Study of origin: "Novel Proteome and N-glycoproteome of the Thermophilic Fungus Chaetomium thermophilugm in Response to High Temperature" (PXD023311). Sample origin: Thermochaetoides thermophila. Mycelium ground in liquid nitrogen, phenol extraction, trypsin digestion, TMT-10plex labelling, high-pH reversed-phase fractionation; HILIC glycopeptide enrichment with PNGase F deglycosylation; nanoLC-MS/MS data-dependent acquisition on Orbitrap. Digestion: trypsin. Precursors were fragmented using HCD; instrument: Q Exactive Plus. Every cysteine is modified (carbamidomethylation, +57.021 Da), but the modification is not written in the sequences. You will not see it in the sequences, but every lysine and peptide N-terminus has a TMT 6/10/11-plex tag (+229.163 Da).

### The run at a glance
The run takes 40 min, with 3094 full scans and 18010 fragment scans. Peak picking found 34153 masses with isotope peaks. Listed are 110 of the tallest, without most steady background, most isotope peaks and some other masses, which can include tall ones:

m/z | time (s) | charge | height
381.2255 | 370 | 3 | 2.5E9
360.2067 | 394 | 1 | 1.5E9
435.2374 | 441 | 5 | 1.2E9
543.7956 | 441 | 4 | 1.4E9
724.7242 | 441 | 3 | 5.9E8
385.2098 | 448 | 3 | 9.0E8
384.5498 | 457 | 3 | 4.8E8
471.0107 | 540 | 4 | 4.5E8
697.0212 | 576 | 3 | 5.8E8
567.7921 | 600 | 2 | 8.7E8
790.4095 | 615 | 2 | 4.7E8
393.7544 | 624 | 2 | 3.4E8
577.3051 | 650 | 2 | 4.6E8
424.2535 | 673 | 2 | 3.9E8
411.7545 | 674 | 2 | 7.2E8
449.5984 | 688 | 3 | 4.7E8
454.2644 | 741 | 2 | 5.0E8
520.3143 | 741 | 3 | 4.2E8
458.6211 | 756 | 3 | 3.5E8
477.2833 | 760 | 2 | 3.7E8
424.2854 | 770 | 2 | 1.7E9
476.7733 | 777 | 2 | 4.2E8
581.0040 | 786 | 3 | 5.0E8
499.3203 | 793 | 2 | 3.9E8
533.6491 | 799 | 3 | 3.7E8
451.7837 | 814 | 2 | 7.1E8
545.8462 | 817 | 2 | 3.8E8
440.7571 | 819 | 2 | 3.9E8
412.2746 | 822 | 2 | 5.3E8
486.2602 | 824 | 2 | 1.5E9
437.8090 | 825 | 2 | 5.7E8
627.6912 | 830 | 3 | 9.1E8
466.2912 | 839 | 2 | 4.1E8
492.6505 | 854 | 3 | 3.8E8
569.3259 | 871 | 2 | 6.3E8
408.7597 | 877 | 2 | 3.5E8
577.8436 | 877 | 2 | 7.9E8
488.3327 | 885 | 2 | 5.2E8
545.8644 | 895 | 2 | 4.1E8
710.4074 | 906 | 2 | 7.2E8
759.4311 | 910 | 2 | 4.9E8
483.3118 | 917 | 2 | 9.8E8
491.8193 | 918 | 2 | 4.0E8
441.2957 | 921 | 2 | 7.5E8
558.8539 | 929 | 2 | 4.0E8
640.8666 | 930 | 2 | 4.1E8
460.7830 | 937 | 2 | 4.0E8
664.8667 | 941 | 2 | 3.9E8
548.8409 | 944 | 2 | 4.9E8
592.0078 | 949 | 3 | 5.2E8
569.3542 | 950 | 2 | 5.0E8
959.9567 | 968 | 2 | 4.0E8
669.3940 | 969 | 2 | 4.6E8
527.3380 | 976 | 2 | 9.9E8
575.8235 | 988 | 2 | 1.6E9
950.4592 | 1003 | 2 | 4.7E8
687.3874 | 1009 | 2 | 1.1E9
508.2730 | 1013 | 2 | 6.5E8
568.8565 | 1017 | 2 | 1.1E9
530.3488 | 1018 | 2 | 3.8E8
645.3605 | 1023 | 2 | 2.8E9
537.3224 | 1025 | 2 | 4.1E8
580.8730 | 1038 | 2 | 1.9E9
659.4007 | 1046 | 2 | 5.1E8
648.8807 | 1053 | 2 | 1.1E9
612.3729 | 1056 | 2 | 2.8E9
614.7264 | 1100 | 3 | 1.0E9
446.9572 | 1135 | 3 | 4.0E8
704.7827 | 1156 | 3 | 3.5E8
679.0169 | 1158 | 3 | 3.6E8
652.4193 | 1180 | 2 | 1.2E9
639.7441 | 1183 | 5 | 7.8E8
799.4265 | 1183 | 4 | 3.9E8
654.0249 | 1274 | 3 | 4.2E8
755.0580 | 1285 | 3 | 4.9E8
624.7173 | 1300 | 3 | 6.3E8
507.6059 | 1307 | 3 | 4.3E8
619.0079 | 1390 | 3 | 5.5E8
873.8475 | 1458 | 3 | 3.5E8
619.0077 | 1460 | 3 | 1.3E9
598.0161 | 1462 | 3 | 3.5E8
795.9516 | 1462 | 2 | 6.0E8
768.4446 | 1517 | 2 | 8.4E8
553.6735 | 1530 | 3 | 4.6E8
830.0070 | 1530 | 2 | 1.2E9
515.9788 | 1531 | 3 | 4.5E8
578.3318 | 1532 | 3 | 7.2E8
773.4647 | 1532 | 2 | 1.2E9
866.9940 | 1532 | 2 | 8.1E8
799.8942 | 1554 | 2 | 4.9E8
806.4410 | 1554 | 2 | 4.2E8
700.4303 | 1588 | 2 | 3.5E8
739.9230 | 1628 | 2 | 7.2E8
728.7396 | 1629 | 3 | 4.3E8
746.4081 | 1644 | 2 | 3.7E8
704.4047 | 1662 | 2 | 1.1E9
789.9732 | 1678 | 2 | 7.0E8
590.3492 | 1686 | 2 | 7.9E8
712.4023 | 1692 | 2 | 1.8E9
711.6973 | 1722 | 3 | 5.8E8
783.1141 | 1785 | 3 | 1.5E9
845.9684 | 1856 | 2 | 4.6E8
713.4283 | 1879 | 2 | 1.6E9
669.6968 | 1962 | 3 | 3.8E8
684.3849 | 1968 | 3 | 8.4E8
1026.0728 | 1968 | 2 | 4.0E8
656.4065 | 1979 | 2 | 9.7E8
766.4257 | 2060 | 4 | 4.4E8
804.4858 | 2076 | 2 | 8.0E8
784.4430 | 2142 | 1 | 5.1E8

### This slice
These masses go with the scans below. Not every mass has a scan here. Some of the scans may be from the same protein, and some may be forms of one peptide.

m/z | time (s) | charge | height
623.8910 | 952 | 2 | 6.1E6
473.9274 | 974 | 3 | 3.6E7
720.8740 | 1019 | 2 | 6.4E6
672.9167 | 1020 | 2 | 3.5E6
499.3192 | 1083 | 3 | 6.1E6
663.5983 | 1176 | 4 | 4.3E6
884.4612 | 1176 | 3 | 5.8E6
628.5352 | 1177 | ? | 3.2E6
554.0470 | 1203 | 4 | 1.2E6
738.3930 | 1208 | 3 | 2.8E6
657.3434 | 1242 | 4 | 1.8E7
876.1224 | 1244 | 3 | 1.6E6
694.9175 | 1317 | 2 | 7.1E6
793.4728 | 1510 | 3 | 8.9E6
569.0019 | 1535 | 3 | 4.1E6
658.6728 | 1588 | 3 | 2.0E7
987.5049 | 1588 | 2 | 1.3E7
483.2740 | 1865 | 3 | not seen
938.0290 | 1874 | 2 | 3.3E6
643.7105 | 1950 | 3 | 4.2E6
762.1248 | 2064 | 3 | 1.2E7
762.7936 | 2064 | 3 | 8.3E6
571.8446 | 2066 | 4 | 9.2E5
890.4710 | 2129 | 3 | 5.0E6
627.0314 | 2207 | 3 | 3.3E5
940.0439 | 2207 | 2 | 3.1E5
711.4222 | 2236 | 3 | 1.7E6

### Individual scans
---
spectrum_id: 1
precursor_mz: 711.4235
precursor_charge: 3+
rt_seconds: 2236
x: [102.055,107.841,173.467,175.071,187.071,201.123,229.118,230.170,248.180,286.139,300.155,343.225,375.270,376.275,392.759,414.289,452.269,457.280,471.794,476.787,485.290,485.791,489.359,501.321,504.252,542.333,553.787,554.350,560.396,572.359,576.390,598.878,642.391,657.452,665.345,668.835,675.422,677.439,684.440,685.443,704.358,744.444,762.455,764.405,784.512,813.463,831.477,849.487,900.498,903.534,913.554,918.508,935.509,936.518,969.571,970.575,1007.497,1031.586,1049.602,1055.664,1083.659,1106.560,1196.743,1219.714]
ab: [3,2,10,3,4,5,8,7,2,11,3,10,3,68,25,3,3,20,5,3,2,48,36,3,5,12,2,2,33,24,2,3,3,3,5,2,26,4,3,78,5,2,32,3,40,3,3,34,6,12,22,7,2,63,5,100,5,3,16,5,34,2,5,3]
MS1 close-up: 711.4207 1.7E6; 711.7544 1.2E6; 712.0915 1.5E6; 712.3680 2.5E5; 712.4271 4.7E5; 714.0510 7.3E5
Matched peaks: imm. E at 102.055, internal SS at 175.071, internal EG at 187.071, internal LS at 201.123, internal VE at 229.118, whole tag at 230.170, internal VEG at 286.139, internal EGL at 300.155, y1 at 376.275, b2 at 414.289, y2 at 489.359, b3 at 501.321, b4-H2O at 554.350, y3 at 560.396, b4 at 572.359, a5 at 657.452, y4 at 675.422, b5 at 685.443, y5-H2O at 744.444, y5 at 762.455, b6 at 784.512, y6-H2O at 831.477, y6 at 849.487, b7 at 913.554, y7-H2O at 918.508, y7 at 936.518, b8 at 970.575, y8-H2O at 1031.586, y8 at 1049.602, a9 at 1055.664, b9 at 1083.659, b10 at 1196.743, y10 at 1219.714
What it could be:
1) ALSAIVEGLLSSSDAIK (confidence 0.99)
From: Ribosomal protein L19 (CTHT_0047080, G0S9T3, Chaetomium thermophilum)

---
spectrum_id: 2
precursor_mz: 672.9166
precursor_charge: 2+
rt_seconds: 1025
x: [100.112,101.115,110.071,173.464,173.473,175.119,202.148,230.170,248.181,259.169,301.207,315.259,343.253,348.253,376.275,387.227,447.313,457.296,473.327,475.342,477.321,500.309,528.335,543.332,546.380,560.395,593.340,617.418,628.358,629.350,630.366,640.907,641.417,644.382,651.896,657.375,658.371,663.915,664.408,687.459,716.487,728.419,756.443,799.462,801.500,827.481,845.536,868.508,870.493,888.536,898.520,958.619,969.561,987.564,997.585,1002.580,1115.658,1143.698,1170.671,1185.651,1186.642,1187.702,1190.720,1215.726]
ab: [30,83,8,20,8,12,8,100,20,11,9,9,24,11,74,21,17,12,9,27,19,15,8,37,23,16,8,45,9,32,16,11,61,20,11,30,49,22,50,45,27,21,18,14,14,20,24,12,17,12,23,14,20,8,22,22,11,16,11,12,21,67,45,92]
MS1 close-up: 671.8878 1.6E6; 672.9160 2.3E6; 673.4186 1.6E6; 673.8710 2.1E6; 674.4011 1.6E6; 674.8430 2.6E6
Matched peaks: whole tag at 230.170, a1 at 315.259, b1 at 343.253, y1 at 376.275, b2 at 457.296, y2 at 477.321, b4 at 658.371, p-H2O++ at 663.915, p-NH3++ at 664.408, y4 at 687.459, y5 at 801.500, b6 at 868.508, y6 at 888.536, b7 at 969.561, y7 at 1002.580
What it could be:
1) LNSNPITK (confidence 0.90)
From: Adenylate cyclase (CTHT_0056850, G0SCD7, Chaetomium thermophilum)

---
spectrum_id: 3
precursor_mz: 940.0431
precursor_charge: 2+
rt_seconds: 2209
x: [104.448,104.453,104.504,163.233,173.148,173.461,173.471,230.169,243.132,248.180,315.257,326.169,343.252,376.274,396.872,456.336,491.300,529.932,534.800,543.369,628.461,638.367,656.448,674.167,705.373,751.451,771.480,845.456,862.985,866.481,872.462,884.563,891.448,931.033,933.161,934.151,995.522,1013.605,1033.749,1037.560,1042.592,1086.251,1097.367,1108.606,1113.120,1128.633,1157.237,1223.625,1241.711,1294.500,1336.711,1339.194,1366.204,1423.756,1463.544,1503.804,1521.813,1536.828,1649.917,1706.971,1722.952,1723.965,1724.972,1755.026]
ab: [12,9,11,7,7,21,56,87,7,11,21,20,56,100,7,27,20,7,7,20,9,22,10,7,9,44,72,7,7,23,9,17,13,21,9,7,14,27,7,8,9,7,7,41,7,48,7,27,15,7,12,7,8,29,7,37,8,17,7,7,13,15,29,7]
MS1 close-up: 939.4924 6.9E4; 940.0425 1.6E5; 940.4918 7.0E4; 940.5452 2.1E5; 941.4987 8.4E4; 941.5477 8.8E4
Matched peaks: whole tag at 230.169, internal LE at 243.132, a1 at 315.257, b1 at 343.252, y1 at 376.274, b2 at 456.336, y2 at 491.300, b3 at 543.369, a4 at 628.461, y3 at 638.367, b4 at 656.448, y4 at 751.451, b5 at 771.480, y5 at 866.481, b6 at 884.563, p-H2O++ at 931.033, y6 at 995.522, b7 at 1013.605, y7 at 1108.606, b8 at 1128.633, y8 at 1223.625, b9 at 1241.711, y9 at 1336.711, y10 at 1423.756, b11 at 1503.804, y11 at 1536.828
What it could be:
1) LLSLDLEDLFDK (confidence 0.99)
From: Acetyltransferase-like protein (CTHT_0064420, G0SEN9, Chaetomium thermophilum)

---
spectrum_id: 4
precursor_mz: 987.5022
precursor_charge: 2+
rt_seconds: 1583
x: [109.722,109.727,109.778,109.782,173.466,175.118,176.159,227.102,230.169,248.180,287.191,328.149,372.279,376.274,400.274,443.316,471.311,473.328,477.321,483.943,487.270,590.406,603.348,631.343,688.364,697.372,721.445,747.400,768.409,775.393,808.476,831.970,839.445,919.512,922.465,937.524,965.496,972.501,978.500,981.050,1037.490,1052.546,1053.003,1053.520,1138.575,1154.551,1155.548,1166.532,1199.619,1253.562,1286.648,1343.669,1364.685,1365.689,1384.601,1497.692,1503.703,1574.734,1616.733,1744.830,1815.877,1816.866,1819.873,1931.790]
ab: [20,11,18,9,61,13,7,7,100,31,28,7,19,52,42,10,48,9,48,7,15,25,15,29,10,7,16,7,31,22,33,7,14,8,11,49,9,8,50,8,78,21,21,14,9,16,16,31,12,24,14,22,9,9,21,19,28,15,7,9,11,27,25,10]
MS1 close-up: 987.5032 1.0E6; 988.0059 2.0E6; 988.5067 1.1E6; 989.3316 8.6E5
Matched peaks: whole tag at 230.169, b1 at 287.191, a2 at 372.279, y1 at 376.274, b2 at 400.274, a3 at 443.316, b3 at 471.311, y2 at 477.321, y3 at 590.406, a4 at 603.348, b4 at 631.343, b5 at 688.364, y4 at 721.445, a6 at 747.400, b6 at 775.393, y5 at 808.476, y6-H2O at 919.512, b7 at 922.465, y6 at 937.524, p-H2O++ at 978.500, b8 at 1037.490, y7 at 1052.546, b9 at 1166.532, y8 at 1199.619, b10 at 1253.562, y9 at 1286.648, y10 at 1343.669, b11 at 1384.601, b12 at 1497.692, y11 at 1503.703, y12 at 1574.734
What it could be:
1) GLACGSFDESMLTK (confidence 0.99)
From: Putative heme binding protein (CTHT_0035090, G0S6P2, Chaetomium thermophilum)

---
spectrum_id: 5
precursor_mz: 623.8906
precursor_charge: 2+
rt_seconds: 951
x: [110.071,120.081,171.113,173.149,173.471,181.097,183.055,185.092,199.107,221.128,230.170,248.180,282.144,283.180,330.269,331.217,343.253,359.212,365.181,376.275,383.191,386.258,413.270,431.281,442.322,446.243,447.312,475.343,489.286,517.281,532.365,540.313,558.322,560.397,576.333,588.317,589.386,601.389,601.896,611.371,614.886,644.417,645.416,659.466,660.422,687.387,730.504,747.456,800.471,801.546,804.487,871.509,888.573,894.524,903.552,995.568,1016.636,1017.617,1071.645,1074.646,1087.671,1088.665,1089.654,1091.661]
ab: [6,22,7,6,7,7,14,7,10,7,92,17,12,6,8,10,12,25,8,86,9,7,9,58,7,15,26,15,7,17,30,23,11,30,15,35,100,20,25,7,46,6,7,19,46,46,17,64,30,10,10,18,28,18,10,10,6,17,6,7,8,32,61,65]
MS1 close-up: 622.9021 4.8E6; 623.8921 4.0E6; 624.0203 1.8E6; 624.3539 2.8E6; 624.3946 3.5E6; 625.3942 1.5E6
Matched peaks: whole tag at 230.170, a1 at 331.217, b1 at 359.212, y1 at 376.275, b2 at 446.243, y2 at 447.312, a3 at 489.286, b3 at 517.281, y3 at 560.397, b4 at 588.317, p-H2O++ at 614.886, y4 at 659.466, b5 at 687.387, y5 at 730.504, b6 at 800.471, y6 at 801.546, b7 at 871.509, y7 at 888.573
What it could be:
1) ESAAVLAK (confidence 0.99)
From: Ribosomal protein L19 (CTHT_0047080, G0S9T3, Chaetomium thermophilum)

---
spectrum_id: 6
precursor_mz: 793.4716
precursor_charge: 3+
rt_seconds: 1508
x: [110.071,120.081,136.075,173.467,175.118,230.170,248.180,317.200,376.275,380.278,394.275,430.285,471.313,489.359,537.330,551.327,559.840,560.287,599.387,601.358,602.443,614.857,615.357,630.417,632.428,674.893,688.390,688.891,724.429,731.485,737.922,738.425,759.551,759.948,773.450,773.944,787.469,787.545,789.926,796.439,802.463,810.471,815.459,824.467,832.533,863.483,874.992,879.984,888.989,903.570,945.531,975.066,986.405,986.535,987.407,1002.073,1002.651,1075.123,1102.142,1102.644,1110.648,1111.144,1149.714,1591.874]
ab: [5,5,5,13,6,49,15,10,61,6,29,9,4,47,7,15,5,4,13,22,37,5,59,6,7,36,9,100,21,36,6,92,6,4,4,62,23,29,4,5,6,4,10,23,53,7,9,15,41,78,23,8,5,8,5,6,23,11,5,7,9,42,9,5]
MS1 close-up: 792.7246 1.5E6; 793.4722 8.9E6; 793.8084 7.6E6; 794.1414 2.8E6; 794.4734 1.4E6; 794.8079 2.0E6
Matched peaks: imm. F at 120.081, whole tag at 230.170, b1 at 317.200, y1 at 376.275, b3++ at 394.275, b2 at 430.285, b5++ at 471.313, y2 at 489.359, b6++ at 551.327, y3 at 602.443, b7++ at 615.357, b8++ at 688.891, y4 at 731.485, b9++ at 738.425, a3 at 759.551, b10++ at 773.944, p-H2O+++ at 787.469, b3 at 787.545, y12++ at 796.439, b11-H2O++ at 815.459, b11++ at 824.467, y5 at 832.533, b12-H2O++ at 879.984, b12++ at 888.989, y6 at 903.570, b13++ at 945.531, y13++ at 975.066, b14++ at 1002.073, y8 at 1149.714, y12 at 1591.874
What it could be:
1) SLKPGCQFVATEIIK (confidence 0.99)
From: Ribosomal protein L19 (CTHT_0047080, G0S9T3, Chaetomium thermophilum)

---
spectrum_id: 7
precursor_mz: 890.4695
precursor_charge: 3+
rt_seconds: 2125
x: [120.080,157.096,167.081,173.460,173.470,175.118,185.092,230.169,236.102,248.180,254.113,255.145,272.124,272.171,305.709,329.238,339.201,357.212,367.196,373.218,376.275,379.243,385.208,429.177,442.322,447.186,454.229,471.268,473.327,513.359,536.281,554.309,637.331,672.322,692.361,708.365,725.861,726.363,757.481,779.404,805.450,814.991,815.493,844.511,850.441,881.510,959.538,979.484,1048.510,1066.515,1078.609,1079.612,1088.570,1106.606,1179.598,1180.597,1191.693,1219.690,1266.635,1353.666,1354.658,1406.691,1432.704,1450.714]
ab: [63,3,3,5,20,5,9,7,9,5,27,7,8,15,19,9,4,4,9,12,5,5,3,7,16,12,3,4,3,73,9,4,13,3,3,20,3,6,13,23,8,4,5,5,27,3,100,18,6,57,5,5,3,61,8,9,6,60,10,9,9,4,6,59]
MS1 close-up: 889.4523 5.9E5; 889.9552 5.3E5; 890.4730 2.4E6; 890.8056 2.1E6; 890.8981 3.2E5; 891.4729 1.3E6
Matched peaks: imm. F at 120.080, internal PS-CO at 157.096, internal PS-H2O at 167.081, y1 at 175.118, internal PS at 185.092, whole tag at 230.169, internal PSS-H2O at 254.113, y2-NH3 at 255.145, internal PSS at 272.124, y2 at 272.171, b1 at 329.238, y3 at 373.218, internal LPSS at 385.208, b2 at 442.322, internal PFSD at 447.186, b3 at 513.359, y4 at 536.281, y5 at 637.331, y6 at 708.365, y14++ at 725.861, y14++ M+1 at 726.363, b5 at 757.481, y7 at 779.404, b6 at 844.511, y8 at 850.441, b7 at 959.538, y9 at 979.484, y10-H2O at 1048.510, y10 at 1066.515, a8 at 1078.609, a8 M+1 at 1079.612, b8 at 1106.606, y11 at 1179.598, y11 M+1 at 1180.597, a9 at 1191.693, b9 at 1219.690, y12 at 1266.635, y13 at 1353.666, y13 M+1 at 1354.658, y14-H2O at 1432.704, y14 at 1450.714
What it could be:
1) VIAPFSDFLPSSISEAAATYTPR (confidence 0.99)
From: Lipoyl synthase, mitochondrial (CTHT_0014790, G0S1T9, Chaetomium thermophilum)

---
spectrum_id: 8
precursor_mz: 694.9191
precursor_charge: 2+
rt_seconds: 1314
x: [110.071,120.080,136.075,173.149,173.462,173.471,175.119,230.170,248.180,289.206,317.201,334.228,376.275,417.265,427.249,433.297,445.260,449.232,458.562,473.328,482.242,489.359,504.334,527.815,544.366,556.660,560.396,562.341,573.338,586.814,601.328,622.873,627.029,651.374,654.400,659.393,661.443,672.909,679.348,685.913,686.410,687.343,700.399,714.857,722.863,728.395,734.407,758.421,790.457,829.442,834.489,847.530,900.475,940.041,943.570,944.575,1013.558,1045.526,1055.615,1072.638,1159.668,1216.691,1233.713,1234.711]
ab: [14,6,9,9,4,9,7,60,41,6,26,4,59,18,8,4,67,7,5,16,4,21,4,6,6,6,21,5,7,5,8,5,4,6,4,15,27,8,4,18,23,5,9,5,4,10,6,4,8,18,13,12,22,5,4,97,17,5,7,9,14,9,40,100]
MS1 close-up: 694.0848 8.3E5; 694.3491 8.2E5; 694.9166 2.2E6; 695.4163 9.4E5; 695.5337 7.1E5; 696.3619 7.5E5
Matched peaks: whole tag at 230.170, a1 at 289.206, b1 at 317.201, y1 at 376.275, a2 at 417.265, b2-H2O at 427.249, b2 at 445.260, y2 at 489.359, y7-H2O++ at 527.815, y3 at 560.396, y4 at 661.443, p-H2O++ at 685.913, p-NH3++ at 686.410, a4 at 700.399, b4 at 728.395, b5 at 829.442, y5 at 847.530, b6 at 900.475, y6 at 944.575, b7 at 1013.558, y7-NH3 at 1055.615, y7 at 1072.638
What it could be:
1) SQPWTAIK (confidence 0.99)
From: Carboxylic ester hydrolase (CTHT_0021930, G0S3Z0, Chaetomium thermophilum)

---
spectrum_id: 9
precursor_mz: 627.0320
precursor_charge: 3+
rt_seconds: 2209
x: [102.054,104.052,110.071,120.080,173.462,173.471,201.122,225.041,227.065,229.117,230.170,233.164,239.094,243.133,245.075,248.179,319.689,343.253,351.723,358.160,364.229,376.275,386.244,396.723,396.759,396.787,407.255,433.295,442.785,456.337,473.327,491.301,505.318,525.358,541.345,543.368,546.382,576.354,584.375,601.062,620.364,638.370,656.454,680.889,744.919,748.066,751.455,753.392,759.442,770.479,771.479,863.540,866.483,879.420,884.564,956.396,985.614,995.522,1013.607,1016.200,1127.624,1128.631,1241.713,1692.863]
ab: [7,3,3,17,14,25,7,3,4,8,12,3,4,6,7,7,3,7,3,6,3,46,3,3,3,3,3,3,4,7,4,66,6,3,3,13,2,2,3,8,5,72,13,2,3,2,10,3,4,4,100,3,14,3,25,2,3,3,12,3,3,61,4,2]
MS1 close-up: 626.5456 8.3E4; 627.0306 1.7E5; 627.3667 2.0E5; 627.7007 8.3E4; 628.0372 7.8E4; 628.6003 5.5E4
The same neutral mass as scan 3, in a different charge state and at about the same time. Recurring here: scan 3's b8, b9, y1, y2, y3, y4, y5 and y6.
Matched peaks: imm. E at 102.054, imm. F at 120.080, internal LS at 201.122, internal ED-H2O at 227.065, internal LD at 229.117, whole tag at 230.170, internal LE at 243.133, internal ED at 245.075, y3++ at 319.689, b1 at 343.253, internal DLE at 358.160, y1 at 376.275, b2 at 456.337, y2 at 491.301, b3-H2O at 525.358, b3 at 543.368, y3-H2O at 620.364, y3 at 638.370, b4 at 656.454, y4 at 751.455, b5 at 771.479, y5 at 866.483, b6 at 884.564, a7 at 985.614, y6 at 995.522, b7 at 1013.607, b8 at 1128.631, b9 at 1241.713
What it could be:
1) LLSLDLEDLFDK (confidence 0.99)
From: Acetyltransferase-like protein (CTHT_0064420, G0SEN9, Chaetomium thermophilum)

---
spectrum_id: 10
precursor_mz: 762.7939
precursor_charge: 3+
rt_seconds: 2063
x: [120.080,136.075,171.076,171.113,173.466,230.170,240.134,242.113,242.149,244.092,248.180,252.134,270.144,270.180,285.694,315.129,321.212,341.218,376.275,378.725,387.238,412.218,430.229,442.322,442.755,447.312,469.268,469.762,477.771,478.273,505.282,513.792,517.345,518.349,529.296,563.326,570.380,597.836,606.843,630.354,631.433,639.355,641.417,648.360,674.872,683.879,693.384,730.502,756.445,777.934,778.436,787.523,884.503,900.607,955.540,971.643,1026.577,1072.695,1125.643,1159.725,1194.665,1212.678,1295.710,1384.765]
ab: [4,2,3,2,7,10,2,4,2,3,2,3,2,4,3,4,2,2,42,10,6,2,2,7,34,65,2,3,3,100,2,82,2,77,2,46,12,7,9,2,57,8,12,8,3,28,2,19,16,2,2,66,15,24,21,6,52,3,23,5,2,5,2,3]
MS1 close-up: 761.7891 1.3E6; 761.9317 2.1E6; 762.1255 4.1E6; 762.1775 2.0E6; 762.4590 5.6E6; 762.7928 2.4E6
Matched peaks: internal AV at 171.113, whole tag at 230.170, internal AAV at 242.149, internal DQ at 244.092, internal IGV at 270.180, internal QAD at 315.129, internal AIGV at 341.218, y1 at 376.275, b2 at 442.322, y2 at 447.312, y3 at 518.349, b3 at 570.380, y4 at 631.433, b4 at 641.417, y5 at 730.502, b5 at 756.445, y6 at 787.523, b6 at 884.503, y7 at 900.607, b7 at 955.540, y8 at 971.643, b8 at 1026.577, y9 at 1072.695, b9 at 1125.643, y10 at 1159.725, b10-H2O at 1194.665, b10 at 1212.678, b11-H2O at 1295.710, b12 at 1384.765
What it could be:
1) LVQADQAAVSTAIGVLAAK via the M+2 peak (confidence 0.99)
From: Ribosomal protein L19 (CTHT_0047080, G0S9T3, Chaetomium thermophilum)

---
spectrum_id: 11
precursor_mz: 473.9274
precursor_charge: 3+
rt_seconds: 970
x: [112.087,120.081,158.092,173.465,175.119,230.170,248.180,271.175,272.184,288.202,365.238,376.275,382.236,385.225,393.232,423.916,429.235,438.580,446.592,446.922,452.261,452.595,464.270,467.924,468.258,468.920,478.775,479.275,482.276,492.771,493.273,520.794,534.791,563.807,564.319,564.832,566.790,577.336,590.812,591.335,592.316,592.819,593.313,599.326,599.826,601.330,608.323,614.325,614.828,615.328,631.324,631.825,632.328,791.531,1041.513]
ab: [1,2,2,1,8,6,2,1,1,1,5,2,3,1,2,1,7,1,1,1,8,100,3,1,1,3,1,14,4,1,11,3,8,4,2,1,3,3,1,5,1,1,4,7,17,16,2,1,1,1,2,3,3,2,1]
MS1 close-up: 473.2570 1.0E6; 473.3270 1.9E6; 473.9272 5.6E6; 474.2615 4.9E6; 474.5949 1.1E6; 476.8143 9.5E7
Matched peaks: none made
What it could be: not identified

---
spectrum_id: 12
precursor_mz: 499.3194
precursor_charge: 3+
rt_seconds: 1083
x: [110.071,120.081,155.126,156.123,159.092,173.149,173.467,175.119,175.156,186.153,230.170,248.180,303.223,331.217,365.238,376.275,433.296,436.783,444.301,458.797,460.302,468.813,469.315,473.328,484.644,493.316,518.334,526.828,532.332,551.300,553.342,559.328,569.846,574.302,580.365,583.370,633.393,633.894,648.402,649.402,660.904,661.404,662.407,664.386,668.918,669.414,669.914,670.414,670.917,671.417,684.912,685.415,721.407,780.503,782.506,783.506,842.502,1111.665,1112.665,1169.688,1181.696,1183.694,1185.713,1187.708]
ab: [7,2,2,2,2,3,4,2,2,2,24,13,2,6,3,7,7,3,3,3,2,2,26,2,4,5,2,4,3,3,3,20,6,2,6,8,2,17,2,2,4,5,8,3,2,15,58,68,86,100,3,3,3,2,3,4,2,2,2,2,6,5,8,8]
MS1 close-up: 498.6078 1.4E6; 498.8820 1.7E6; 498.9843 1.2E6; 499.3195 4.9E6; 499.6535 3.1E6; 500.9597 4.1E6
Matched peaks: imm. F at 120.081, whole tag at 230.170, a1 at 303.223, b1 at 331.217, y1 at 376.275, y2 at 433.296, b2 at 444.301, b4++ at 458.797, y4++ at 469.315, p-H2O+++ at 493.316, y5++ at 526.828, b5++ at 532.332, b3 at 559.328, y3 at 580.365, y6++ at 583.370
What it could be:
1) TLDKFGK (confidence 0.99)
From: Nucleolar protein 56 (CTHT_0018510, G0S2U4, Chaetomium thermophilum)

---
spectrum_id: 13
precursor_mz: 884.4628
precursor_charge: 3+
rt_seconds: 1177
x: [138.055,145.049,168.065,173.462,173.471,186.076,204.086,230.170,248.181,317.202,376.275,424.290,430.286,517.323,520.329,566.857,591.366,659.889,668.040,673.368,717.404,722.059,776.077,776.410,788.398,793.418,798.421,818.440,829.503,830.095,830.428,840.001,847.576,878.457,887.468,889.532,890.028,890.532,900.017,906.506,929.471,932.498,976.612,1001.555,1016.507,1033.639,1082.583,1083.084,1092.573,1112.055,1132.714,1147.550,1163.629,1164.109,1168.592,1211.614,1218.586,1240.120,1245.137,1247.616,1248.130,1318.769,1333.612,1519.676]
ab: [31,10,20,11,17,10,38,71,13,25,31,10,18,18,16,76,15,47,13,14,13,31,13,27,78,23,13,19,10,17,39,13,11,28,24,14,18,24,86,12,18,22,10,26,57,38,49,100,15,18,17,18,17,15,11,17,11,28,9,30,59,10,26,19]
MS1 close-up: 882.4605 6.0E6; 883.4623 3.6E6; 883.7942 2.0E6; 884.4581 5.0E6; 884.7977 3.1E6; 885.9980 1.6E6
Matched peaks: whole tag at 230.170, b1 at 317.202, y1 at 376.275, y3++ at 424.290, b2 at 430.286, y5++ at 517.323, y6++ at 566.857, y8++ at 659.889, b5 at 673.368, y9++ at 717.404, b6 at 788.398, y11++ at 818.440, y3 at 847.576, p-H2O+++ at 878.457, b7 at 887.468, y13++ at 932.498, y4 at 976.612, b8 at 1016.507, y5 at 1033.639, y6 at 1132.714, b9 at 1147.550, b10 at 1218.586, y8 at 1318.769, b11 at 1333.612, b13 at 1519.676
What it could be:
1) SLGGEDVEMADADVGENKK (confidence 0.99)
From: Nucleolar protein 56 (CTHT_0018510, G0S2U4, Chaetomium thermophilum)

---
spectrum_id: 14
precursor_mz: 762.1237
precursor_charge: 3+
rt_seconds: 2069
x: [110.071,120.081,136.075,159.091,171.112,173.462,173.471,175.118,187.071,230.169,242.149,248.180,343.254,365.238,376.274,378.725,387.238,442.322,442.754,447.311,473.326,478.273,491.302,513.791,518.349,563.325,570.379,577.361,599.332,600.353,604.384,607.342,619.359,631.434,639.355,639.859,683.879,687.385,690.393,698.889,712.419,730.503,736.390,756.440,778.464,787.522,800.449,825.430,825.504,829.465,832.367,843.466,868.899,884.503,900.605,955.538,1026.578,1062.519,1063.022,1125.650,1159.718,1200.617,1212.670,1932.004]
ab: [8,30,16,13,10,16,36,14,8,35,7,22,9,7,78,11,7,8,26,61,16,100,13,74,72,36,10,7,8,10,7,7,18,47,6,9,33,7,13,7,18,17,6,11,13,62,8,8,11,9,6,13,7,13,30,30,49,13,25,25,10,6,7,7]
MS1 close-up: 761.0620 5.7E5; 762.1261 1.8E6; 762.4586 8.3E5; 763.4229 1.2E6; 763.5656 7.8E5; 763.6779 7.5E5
Matched peaks: internal AV at 171.112, internal AD at 187.071, whole tag at 230.169, internal AAV at 242.149, b1 at 343.254, y1 at 376.274, b2 at 442.322, y2 at 447.311, y3 at 518.349, b3 at 570.379, y4 at 631.434, y5 at 730.503, b5 at 756.440, y6 at 787.522, b6 at 884.503, y7 at 900.605, b7 at 955.538, b8 at 1026.578, b9 at 1125.650, y10 at 1159.718, b10 at 1212.670
What it could be:
1) LVQADQAAVSTAIGVLAAK (confidence 0.99)
From: Ribosomal protein L19 (CTHT_0047080, G0S9T3, Chaetomium thermophilum)

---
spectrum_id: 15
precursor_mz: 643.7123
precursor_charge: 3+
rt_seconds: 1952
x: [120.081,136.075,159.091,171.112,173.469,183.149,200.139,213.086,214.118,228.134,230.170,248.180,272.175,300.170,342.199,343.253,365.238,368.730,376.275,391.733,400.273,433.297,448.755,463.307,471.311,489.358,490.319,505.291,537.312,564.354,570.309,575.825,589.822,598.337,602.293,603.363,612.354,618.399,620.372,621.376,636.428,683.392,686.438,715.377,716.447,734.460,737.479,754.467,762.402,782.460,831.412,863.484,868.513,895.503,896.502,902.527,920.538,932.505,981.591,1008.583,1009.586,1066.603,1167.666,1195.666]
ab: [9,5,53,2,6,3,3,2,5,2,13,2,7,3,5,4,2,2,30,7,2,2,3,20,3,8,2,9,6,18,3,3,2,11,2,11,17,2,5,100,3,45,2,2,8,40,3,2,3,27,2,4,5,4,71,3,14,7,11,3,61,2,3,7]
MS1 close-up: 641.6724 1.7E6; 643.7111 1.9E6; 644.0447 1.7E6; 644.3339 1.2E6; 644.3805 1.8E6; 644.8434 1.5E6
Matched peaks: imm. W at 159.091, internal AV at 171.112, internal NL-CO at 200.139, internal PD at 213.086, internal VN at 214.118, internal NL at 228.134, whole tag at 230.170, internal LW-CO at 272.175, internal LW at 300.170, b1 at 343.253, y1 at 376.275, b2 at 400.273, y2 at 463.307, y3 at 564.354, y4-H2O at 603.363, b4 at 612.354, y4 at 621.376, b5 at 683.392, y5-H2O at 716.447, y5 at 734.460, a6 at 754.467, b6 at 782.460, a7 at 868.513, b7 at 896.502, y6-H2O at 902.527, y6 at 920.538, a8 at 981.591, b8 at 1009.586, a9 at 1167.666, b9 at 1195.666
What it could be:
1) LGPDAVNLWIGTSK (confidence 0.99)
From: JmjC domain-containing protein (CTHT_0065950, G0SGD7, Chaetomium thermophilum)

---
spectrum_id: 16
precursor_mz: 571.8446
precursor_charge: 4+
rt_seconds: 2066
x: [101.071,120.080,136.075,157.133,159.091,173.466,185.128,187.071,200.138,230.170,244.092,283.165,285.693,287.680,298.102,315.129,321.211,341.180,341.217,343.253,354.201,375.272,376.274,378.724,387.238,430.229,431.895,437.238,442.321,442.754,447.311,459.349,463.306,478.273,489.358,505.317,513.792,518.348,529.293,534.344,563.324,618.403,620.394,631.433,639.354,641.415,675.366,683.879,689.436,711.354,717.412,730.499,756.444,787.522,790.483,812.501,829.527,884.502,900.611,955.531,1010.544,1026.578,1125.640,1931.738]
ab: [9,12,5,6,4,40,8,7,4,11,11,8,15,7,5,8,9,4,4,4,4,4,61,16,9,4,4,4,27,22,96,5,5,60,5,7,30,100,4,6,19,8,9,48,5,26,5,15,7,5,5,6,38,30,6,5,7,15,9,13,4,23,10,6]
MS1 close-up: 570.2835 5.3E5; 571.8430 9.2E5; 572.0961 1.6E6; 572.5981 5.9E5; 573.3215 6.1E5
Same neutral mass as scan 14, in a different charge state and at about the same time. The peaks in common include that scan's b9, y1, y2, y3, y4, y5, y6 and y7.
Matched peaks: imm. Q at 101.071, internal AI-CO at 157.133, internal AI at 185.128, internal AD at 187.071, whole tag at 230.170, internal DQ at 244.092, internal QAD at 315.129, internal AIGV at 341.217, b1 at 343.253, y1 at 376.274, b2 at 442.321, y2 at 447.311, y3 at 518.348, y4 at 631.433, b4 at 641.415, y5 at 730.499, b5 at 756.444, y6 at 787.522, b6 at 884.502, y7 at 900.611, b7 at 955.531, b8 at 1026.578, b9 at 1125.640
What it could be:
1) LVQADQAAVSTAIGVLAAK (confidence 0.99)
From: Ribosomal protein L19 (CTHT_0047080, G0S9T3, Chaetomium thermophilum)

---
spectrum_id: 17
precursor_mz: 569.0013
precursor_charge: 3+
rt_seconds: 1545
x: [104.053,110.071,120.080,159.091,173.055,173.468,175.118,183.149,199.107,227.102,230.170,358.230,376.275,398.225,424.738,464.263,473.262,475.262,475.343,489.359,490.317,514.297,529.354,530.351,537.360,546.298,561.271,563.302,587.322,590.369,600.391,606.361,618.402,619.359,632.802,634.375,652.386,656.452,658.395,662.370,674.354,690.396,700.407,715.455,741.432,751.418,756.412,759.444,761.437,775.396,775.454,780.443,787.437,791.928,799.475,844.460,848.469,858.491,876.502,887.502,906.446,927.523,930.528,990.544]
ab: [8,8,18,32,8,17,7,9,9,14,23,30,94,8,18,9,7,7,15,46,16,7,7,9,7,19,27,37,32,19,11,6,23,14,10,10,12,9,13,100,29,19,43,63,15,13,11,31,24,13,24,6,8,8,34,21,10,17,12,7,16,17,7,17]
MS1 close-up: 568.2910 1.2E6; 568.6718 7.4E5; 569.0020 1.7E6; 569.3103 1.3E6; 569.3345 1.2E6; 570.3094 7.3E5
Matched peaks: imm. F at 120.080, internal PE-CO at 199.107, internal PE at 227.102, whole tag at 230.170, y4++ at 358.230, y1 at 376.275, y2 at 489.359, b3 at 563.302, y3-H2O at 600.391, y3 at 618.402, a4 at 634.375, b4 at 662.370, y4 at 715.455, b5 at 775.454, b6-H2O at 858.491, b6 at 876.502, b7 at 990.544
What it could be:
1) FGEVITNPEIK (confidence 0.99)
From: Ribosomal protein L19 (CTHT_0047080, G0S9T3, Chaetomium thermophilum)
Likely interfering peptide: DIELVMTQANVSR, charge 3, m/z 568.98; its peaks: y1 at 175.118, y4 at 475.262, y5 at 546.298, b3 at 587.322, y6 at 674.354, b4 at 700.407, b5 at 799.475, y8 at 906.446

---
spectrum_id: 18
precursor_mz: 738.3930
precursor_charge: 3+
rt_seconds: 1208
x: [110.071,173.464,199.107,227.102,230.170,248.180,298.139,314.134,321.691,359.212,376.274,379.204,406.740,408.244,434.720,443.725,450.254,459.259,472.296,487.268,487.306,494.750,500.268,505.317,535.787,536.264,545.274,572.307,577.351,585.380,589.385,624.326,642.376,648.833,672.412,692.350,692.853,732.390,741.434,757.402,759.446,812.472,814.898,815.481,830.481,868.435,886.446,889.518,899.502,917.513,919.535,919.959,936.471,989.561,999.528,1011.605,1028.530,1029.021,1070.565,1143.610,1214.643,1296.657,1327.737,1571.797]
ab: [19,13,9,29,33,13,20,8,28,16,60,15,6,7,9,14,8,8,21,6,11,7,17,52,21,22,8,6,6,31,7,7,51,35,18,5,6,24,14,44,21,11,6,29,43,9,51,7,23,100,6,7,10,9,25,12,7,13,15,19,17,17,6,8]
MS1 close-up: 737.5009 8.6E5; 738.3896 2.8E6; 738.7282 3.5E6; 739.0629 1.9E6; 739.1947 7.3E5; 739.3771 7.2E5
Matched peaks: imm. H at 110.071, internal PE-CO at 199.107, internal PE at 227.102, whole tag at 230.170, internal PEA at 298.139, internal SPE at 314.134, y3++ at 321.691, b1 at 359.212, y1 at 376.274, y4++ at 379.204, y5-H2O++ at 434.720, y5++ at 443.725, b2 at 472.296, y2-H2O at 487.306, y6++ at 500.268, y2 at 505.317, y7++ at 535.787, b3 at 585.380, y3 at 642.376, y9++ at 648.833, b4 at 672.412, y10++ at 692.350, y10++ M+1 at 692.853, p-H2O+++ at 732.390, b5-H2O at 741.434, y4 at 757.402, b5 at 759.446, b6-H2O at 812.472, y13++ at 814.898, b6 at 830.481, y5-H2O at 868.435, y5 at 886.446, a7 at 889.518, b7-H2O at 899.502, b7 at 917.513, y6 at 999.528, y7 at 1070.565, b9 at 1143.610, b10 at 1214.643, y9 at 1296.657, b11 at 1327.737, b13 at 1571.797
What it could be:
1) ELISSASPEALEDHEK (confidence 0.99)
From: Ribosomal protein L19 (CTHT_0047080, G0S9T3, Chaetomium thermophilum)

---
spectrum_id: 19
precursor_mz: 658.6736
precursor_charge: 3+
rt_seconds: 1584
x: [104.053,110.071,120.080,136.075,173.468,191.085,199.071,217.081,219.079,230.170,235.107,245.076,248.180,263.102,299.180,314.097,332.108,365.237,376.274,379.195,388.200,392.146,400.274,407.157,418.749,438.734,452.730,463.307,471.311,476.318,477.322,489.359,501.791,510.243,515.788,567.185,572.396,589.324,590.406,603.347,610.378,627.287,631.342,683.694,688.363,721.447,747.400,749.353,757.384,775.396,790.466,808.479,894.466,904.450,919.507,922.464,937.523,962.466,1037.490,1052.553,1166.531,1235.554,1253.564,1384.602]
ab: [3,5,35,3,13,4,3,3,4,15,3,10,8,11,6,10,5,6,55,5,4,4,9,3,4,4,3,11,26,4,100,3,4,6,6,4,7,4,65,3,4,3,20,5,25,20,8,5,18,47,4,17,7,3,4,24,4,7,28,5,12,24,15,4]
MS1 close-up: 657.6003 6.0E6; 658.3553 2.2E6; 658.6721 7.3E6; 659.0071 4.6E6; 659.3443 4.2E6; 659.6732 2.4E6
The same neutral mass as scan 4, in a different charge state and at about the same time. Shared peaks include scan 4's b11, y1, y2, y3, y4, y5, y6 and y7.
Matched peaks: imm. M at 104.053, imm. F at 120.080, internal SM-CO at 191.085, internal ES-H2O at 199.071, internal ES at 217.081, internal SM at 219.079, whole tag at 230.170, internal SF at 235.107, internal DE at 245.076, internal FD at 263.102, internal DES-H2O at 314.097, internal DES at 332.108, y1 at 376.274, internal FDE at 392.146, b2 at 400.274, internal GSFD at 407.157, b3 at 471.311, y2 at 477.322, y3-H2O at 572.396, y3 at 590.406, a4 at 603.347, b4 at 631.342, b5 at 688.363, y4 at 721.447, a6 at 747.400, b6-H2O at 757.384, b6 at 775.396, y5-H2O at 790.466, y5 at 808.479, a7 at 894.466, b7-H2O at 904.450, y6-H2O at 919.507, b7 at 922.464, y6 at 937.523, b8 at 1037.490, y7 at 1052.553, b9 at 1166.531, b10-H2O at 1235.554, b10 at 1253.564, b11 at 1384.602
What it could be:
1) GLACGSFDESMLTK (confidence 0.99)
From: Putative heme binding protein (CTHT_0035090, G0S6P2, Chaetomium thermophilum)

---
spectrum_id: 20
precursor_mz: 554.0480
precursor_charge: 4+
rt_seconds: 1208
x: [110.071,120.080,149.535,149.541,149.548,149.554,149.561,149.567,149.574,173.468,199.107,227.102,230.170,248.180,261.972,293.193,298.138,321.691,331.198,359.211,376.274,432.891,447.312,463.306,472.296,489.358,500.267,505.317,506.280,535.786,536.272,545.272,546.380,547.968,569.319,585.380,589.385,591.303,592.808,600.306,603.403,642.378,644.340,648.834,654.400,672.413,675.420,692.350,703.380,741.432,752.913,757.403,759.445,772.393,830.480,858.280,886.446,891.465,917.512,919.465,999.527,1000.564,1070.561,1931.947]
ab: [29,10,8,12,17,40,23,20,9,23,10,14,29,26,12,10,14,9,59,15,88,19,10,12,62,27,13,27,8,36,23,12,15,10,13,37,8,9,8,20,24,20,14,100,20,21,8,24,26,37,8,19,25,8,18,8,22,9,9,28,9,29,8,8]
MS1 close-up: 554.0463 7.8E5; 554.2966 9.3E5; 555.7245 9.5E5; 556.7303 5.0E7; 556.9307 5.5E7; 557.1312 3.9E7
The same neutral mass as scan 18, at another charge and at about the same time. The peaks in common include that scan's y4, y5, y6, y6++, y7, y7++, y9++ and y10++.
Matched peaks: imm. H at 110.071, internal PE-CO at 199.107, internal PE at 227.102, whole tag at 230.170, internal PEA at 298.138, y3++ at 321.691, b1 at 359.211, y1 at 376.274, y9+++ at 432.891, b2 at 472.296, y6++ at 500.267, y2 at 505.317, y7++ at 535.786, b3 at 585.380, y8-H2O++ at 591.303, y8++ at 600.306, y3 at 642.378, y9++ at 648.834, b4-H2O at 654.400, b4 at 672.413, y10++ at 692.350, b5-H2O at 741.432, y4 at 757.403, b5 at 759.445, b6 at 830.480, y5 at 886.446, b7 at 917.512, y6 at 999.527, y7 at 1070.561
What it could be:
1) ELISSASPEALEDHEK (confidence 0.99)
From: Ribosomal protein L19 (CTHT_0047080, G0S9T3, Chaetomium thermophilum)

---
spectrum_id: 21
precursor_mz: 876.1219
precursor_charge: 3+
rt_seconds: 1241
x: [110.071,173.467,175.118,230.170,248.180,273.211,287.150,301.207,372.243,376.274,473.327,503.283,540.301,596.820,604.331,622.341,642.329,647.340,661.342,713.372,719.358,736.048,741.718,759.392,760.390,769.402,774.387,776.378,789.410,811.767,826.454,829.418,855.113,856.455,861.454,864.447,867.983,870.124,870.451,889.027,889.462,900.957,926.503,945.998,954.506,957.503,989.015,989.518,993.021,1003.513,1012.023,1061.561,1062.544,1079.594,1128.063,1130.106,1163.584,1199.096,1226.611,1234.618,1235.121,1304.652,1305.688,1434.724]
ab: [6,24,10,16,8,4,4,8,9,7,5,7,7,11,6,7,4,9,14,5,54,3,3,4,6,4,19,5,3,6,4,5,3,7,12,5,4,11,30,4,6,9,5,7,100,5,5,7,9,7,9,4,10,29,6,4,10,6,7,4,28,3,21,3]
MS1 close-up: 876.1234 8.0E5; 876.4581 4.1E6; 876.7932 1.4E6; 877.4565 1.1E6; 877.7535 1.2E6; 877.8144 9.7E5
Matched peaks: imm. H at 110.071, y1 at 175.118, whole tag at 230.170, a1 at 273.211, b1 at 301.207, b2 at 372.243, b3 at 503.283, y11++ at 540.301, b9++ at 596.820, b4 at 604.331, y6 at 642.329, b10++ at 661.342, y7 at 713.372, b5 at 719.358, b12++ at 774.387, b6 at 776.378, y8 at 826.454, p-H2O+++ at 870.124, p-NH3+++ at 870.451, b7 at 889.462, b15++ at 900.957, y18-NH3++ at 945.998, y18++ at 954.506, b16++ at 957.503, b17++ at 993.021, y19-NH3++ at 1003.513, y19++ at 1012.023, y20++ at 1062.544, y11 at 1079.594, y21++ at 1128.063, y22++ at 1163.584, b10-NH3 at 1304.652, y13 at 1305.688, y14 at 1434.724
What it could be:
1) AAMTN(deam)GIFREPEPGVIAHTAASR (confidence 0.99)
From: O-methyltransferase C-terminal domain-containing protein (CTHT_0014040, G0S1L6, Chaetomium thermophilum)

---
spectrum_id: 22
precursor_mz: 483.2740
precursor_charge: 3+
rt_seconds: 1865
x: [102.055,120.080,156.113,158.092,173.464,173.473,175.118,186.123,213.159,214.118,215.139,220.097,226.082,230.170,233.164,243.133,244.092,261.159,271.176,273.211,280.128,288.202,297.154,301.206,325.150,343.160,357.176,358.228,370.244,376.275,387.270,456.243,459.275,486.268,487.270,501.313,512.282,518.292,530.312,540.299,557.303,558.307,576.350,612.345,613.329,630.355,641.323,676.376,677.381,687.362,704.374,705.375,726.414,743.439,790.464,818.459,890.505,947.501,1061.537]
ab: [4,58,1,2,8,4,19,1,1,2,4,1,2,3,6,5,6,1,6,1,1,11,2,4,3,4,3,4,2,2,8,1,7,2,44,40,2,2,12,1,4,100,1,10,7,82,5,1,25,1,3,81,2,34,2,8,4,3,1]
Matched peaks: imm. E at 102.055, imm. F at 120.080, y1-NH3 at 158.092, y1 at 175.118, internal NV-CO at 186.123, internal VL at 213.159, internal NV at 214.118, internal IE-CO at 215.139, internal EN-H2O at 226.082, whole tag at 230.170, internal FI-CO at 233.164, internal IE at 243.133, internal EN at 244.092, internal FI at 261.159, y2-NH3 at 271.176, a1 at 273.211, y2 at 288.202, b1 at 301.206, internal ENV-H2O at 325.150, internal ENV at 343.160, internal IEN at 357.176, b2 at 358.228, y3-NH3 at 370.244, y3 at 387.270, internal IENV at 456.243, a3 at 459.275, b3 at 487.270, y4 at 501.313, a4 at 530.312, b4-H2O at 540.299, b4 at 558.307, y5-H2O at 612.345, y5-NH3 at 613.329, y5 at 630.355, a5 at 677.381, b5-H2O at 687.362, b5 at 705.375, y6-NH3 at 726.414, y6 at 743.439, a6 at 790.464, b6 at 818.459, y7 at 890.505, b7 at 947.501, b8 at 1061.537
What it could be:
1) AGEAFIENVLR (confidence 0.99)
From: Lipoyl synthase, mitochondrial (CTHT_0014790, G0S1T9, Chaetomium thermophilum)

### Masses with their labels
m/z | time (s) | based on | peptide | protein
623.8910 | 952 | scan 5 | ESAAVLAK | Ribosomal protein L19 (G0S9T3)
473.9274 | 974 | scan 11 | not assigned | -
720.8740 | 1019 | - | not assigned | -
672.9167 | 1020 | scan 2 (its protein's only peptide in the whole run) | LNSNPITK | Adenylate cyclase (G0SCD7) (rests on one peptide)
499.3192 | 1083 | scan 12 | TLDKFGK | Nucleolar protein 56 (G0S2U4)
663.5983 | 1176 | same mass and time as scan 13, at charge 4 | SLGGEDVEMADADVGENKK | Nucleolar protein 56 (G0S2U4)
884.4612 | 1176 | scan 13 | SLGGEDVEMADADVGENKK | Nucleolar protein 56 (G0S2U4)
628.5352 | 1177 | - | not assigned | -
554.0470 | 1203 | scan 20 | ELISSASPEALEDHEK | Ribosomal protein L19 (G0S9T3)
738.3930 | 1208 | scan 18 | ELISSASPEALEDHEK | Ribosomal protein L19 (G0S9T3)
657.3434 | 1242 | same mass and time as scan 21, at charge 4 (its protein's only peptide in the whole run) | AAMTN(deam)GIFREPEPGVIAHTAASR | O-methyltransferase C-terminal domain-containing protein (G0S1L6) (rests on one peptide)
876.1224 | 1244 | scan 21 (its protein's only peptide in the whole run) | AAMTN(deam)GIFREPEPGVIAHTAASR | O-methyltransferase C-terminal domain-containing protein (G0S1L6) (rests on one peptide)
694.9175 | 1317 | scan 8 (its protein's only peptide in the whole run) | SQPWTAIK | Carboxylic ester hydrolase (G0S3Z0) (rests on one peptide)
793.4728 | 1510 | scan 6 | SLKPGCQFVATEIIK | Ribosomal protein L19 (G0S9T3)
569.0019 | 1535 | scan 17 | FGEVITNPEIK | Ribosomal protein L19 (G0S9T3)
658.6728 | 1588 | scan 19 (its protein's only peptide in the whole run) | GLACGSFDESMLTK | Putative heme binding protein (G0S6P2) (rests on one peptide)
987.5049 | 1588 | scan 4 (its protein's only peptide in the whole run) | GLACGSFDESMLTK | Putative heme binding protein (G0S6P2) (rests on one peptide)
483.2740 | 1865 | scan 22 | AGEAFIENVLR | Lipoyl synthase, mitochondrial (G0S1T9)
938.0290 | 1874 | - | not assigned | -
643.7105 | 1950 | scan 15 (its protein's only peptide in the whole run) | LGPDAVNLWIGTSK | JmjC domain-containing protein (G0SGD7) (rests on one peptide)
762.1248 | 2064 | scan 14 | LVQADQAAVSTAIGVLAAK | Ribosomal protein L19 (G0S9T3)
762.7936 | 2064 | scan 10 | LVQADQAAVSTAIGVLAAK via the M+2 peak | Ribosomal protein L19 (G0S9T3)
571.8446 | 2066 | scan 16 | LVQADQAAVSTAIGVLAAK | Ribosomal protein L19 (G0S9T3)
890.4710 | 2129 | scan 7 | VIAPFSDFLPSSISEAAATYTPR | Lipoyl synthase, mitochondrial (G0S1T9)
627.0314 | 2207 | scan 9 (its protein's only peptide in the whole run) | LLSLDLEDLFDK | Acetyltransferase-like protein (G0SEN9) (rests on one peptide)
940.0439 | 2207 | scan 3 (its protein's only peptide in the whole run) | LLSLDLEDLFDK | Acetyltransferase-like protein (G0SEN9) (rests on one peptide)
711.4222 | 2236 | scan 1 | ALSAIVEGLLSSSDAIK | Ribosomal protein L19 (G0S9T3)

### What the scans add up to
- Scans 1, 5, 6, 10, 14, 16, 17, 18 and 20: 6 peptides of Ribosomal protein L19 (CTHT_0047080, G0S9T3, Chaetomium thermophilum). These scans cover residues 175-193, 563-579, 614-628, 643-650, 1547-1557 and 1967-1982 of its 2898 residues.
- Scans 7 and 22: 2 peptides of Lipoyl synthase, mitochondrial (CTHT_0014790, G0S1T9, Chaetomium thermophilum). These scans cover residues 78-100 and 402-412 of its 438 residues.
- Scans 12 and 13: 2 peptides of Nucleolar protein 56 (CTHT_0018510, G0S2U4, Chaetomium thermophilum). These scans cover residues 40-46 and 495-513 of its 523 residues.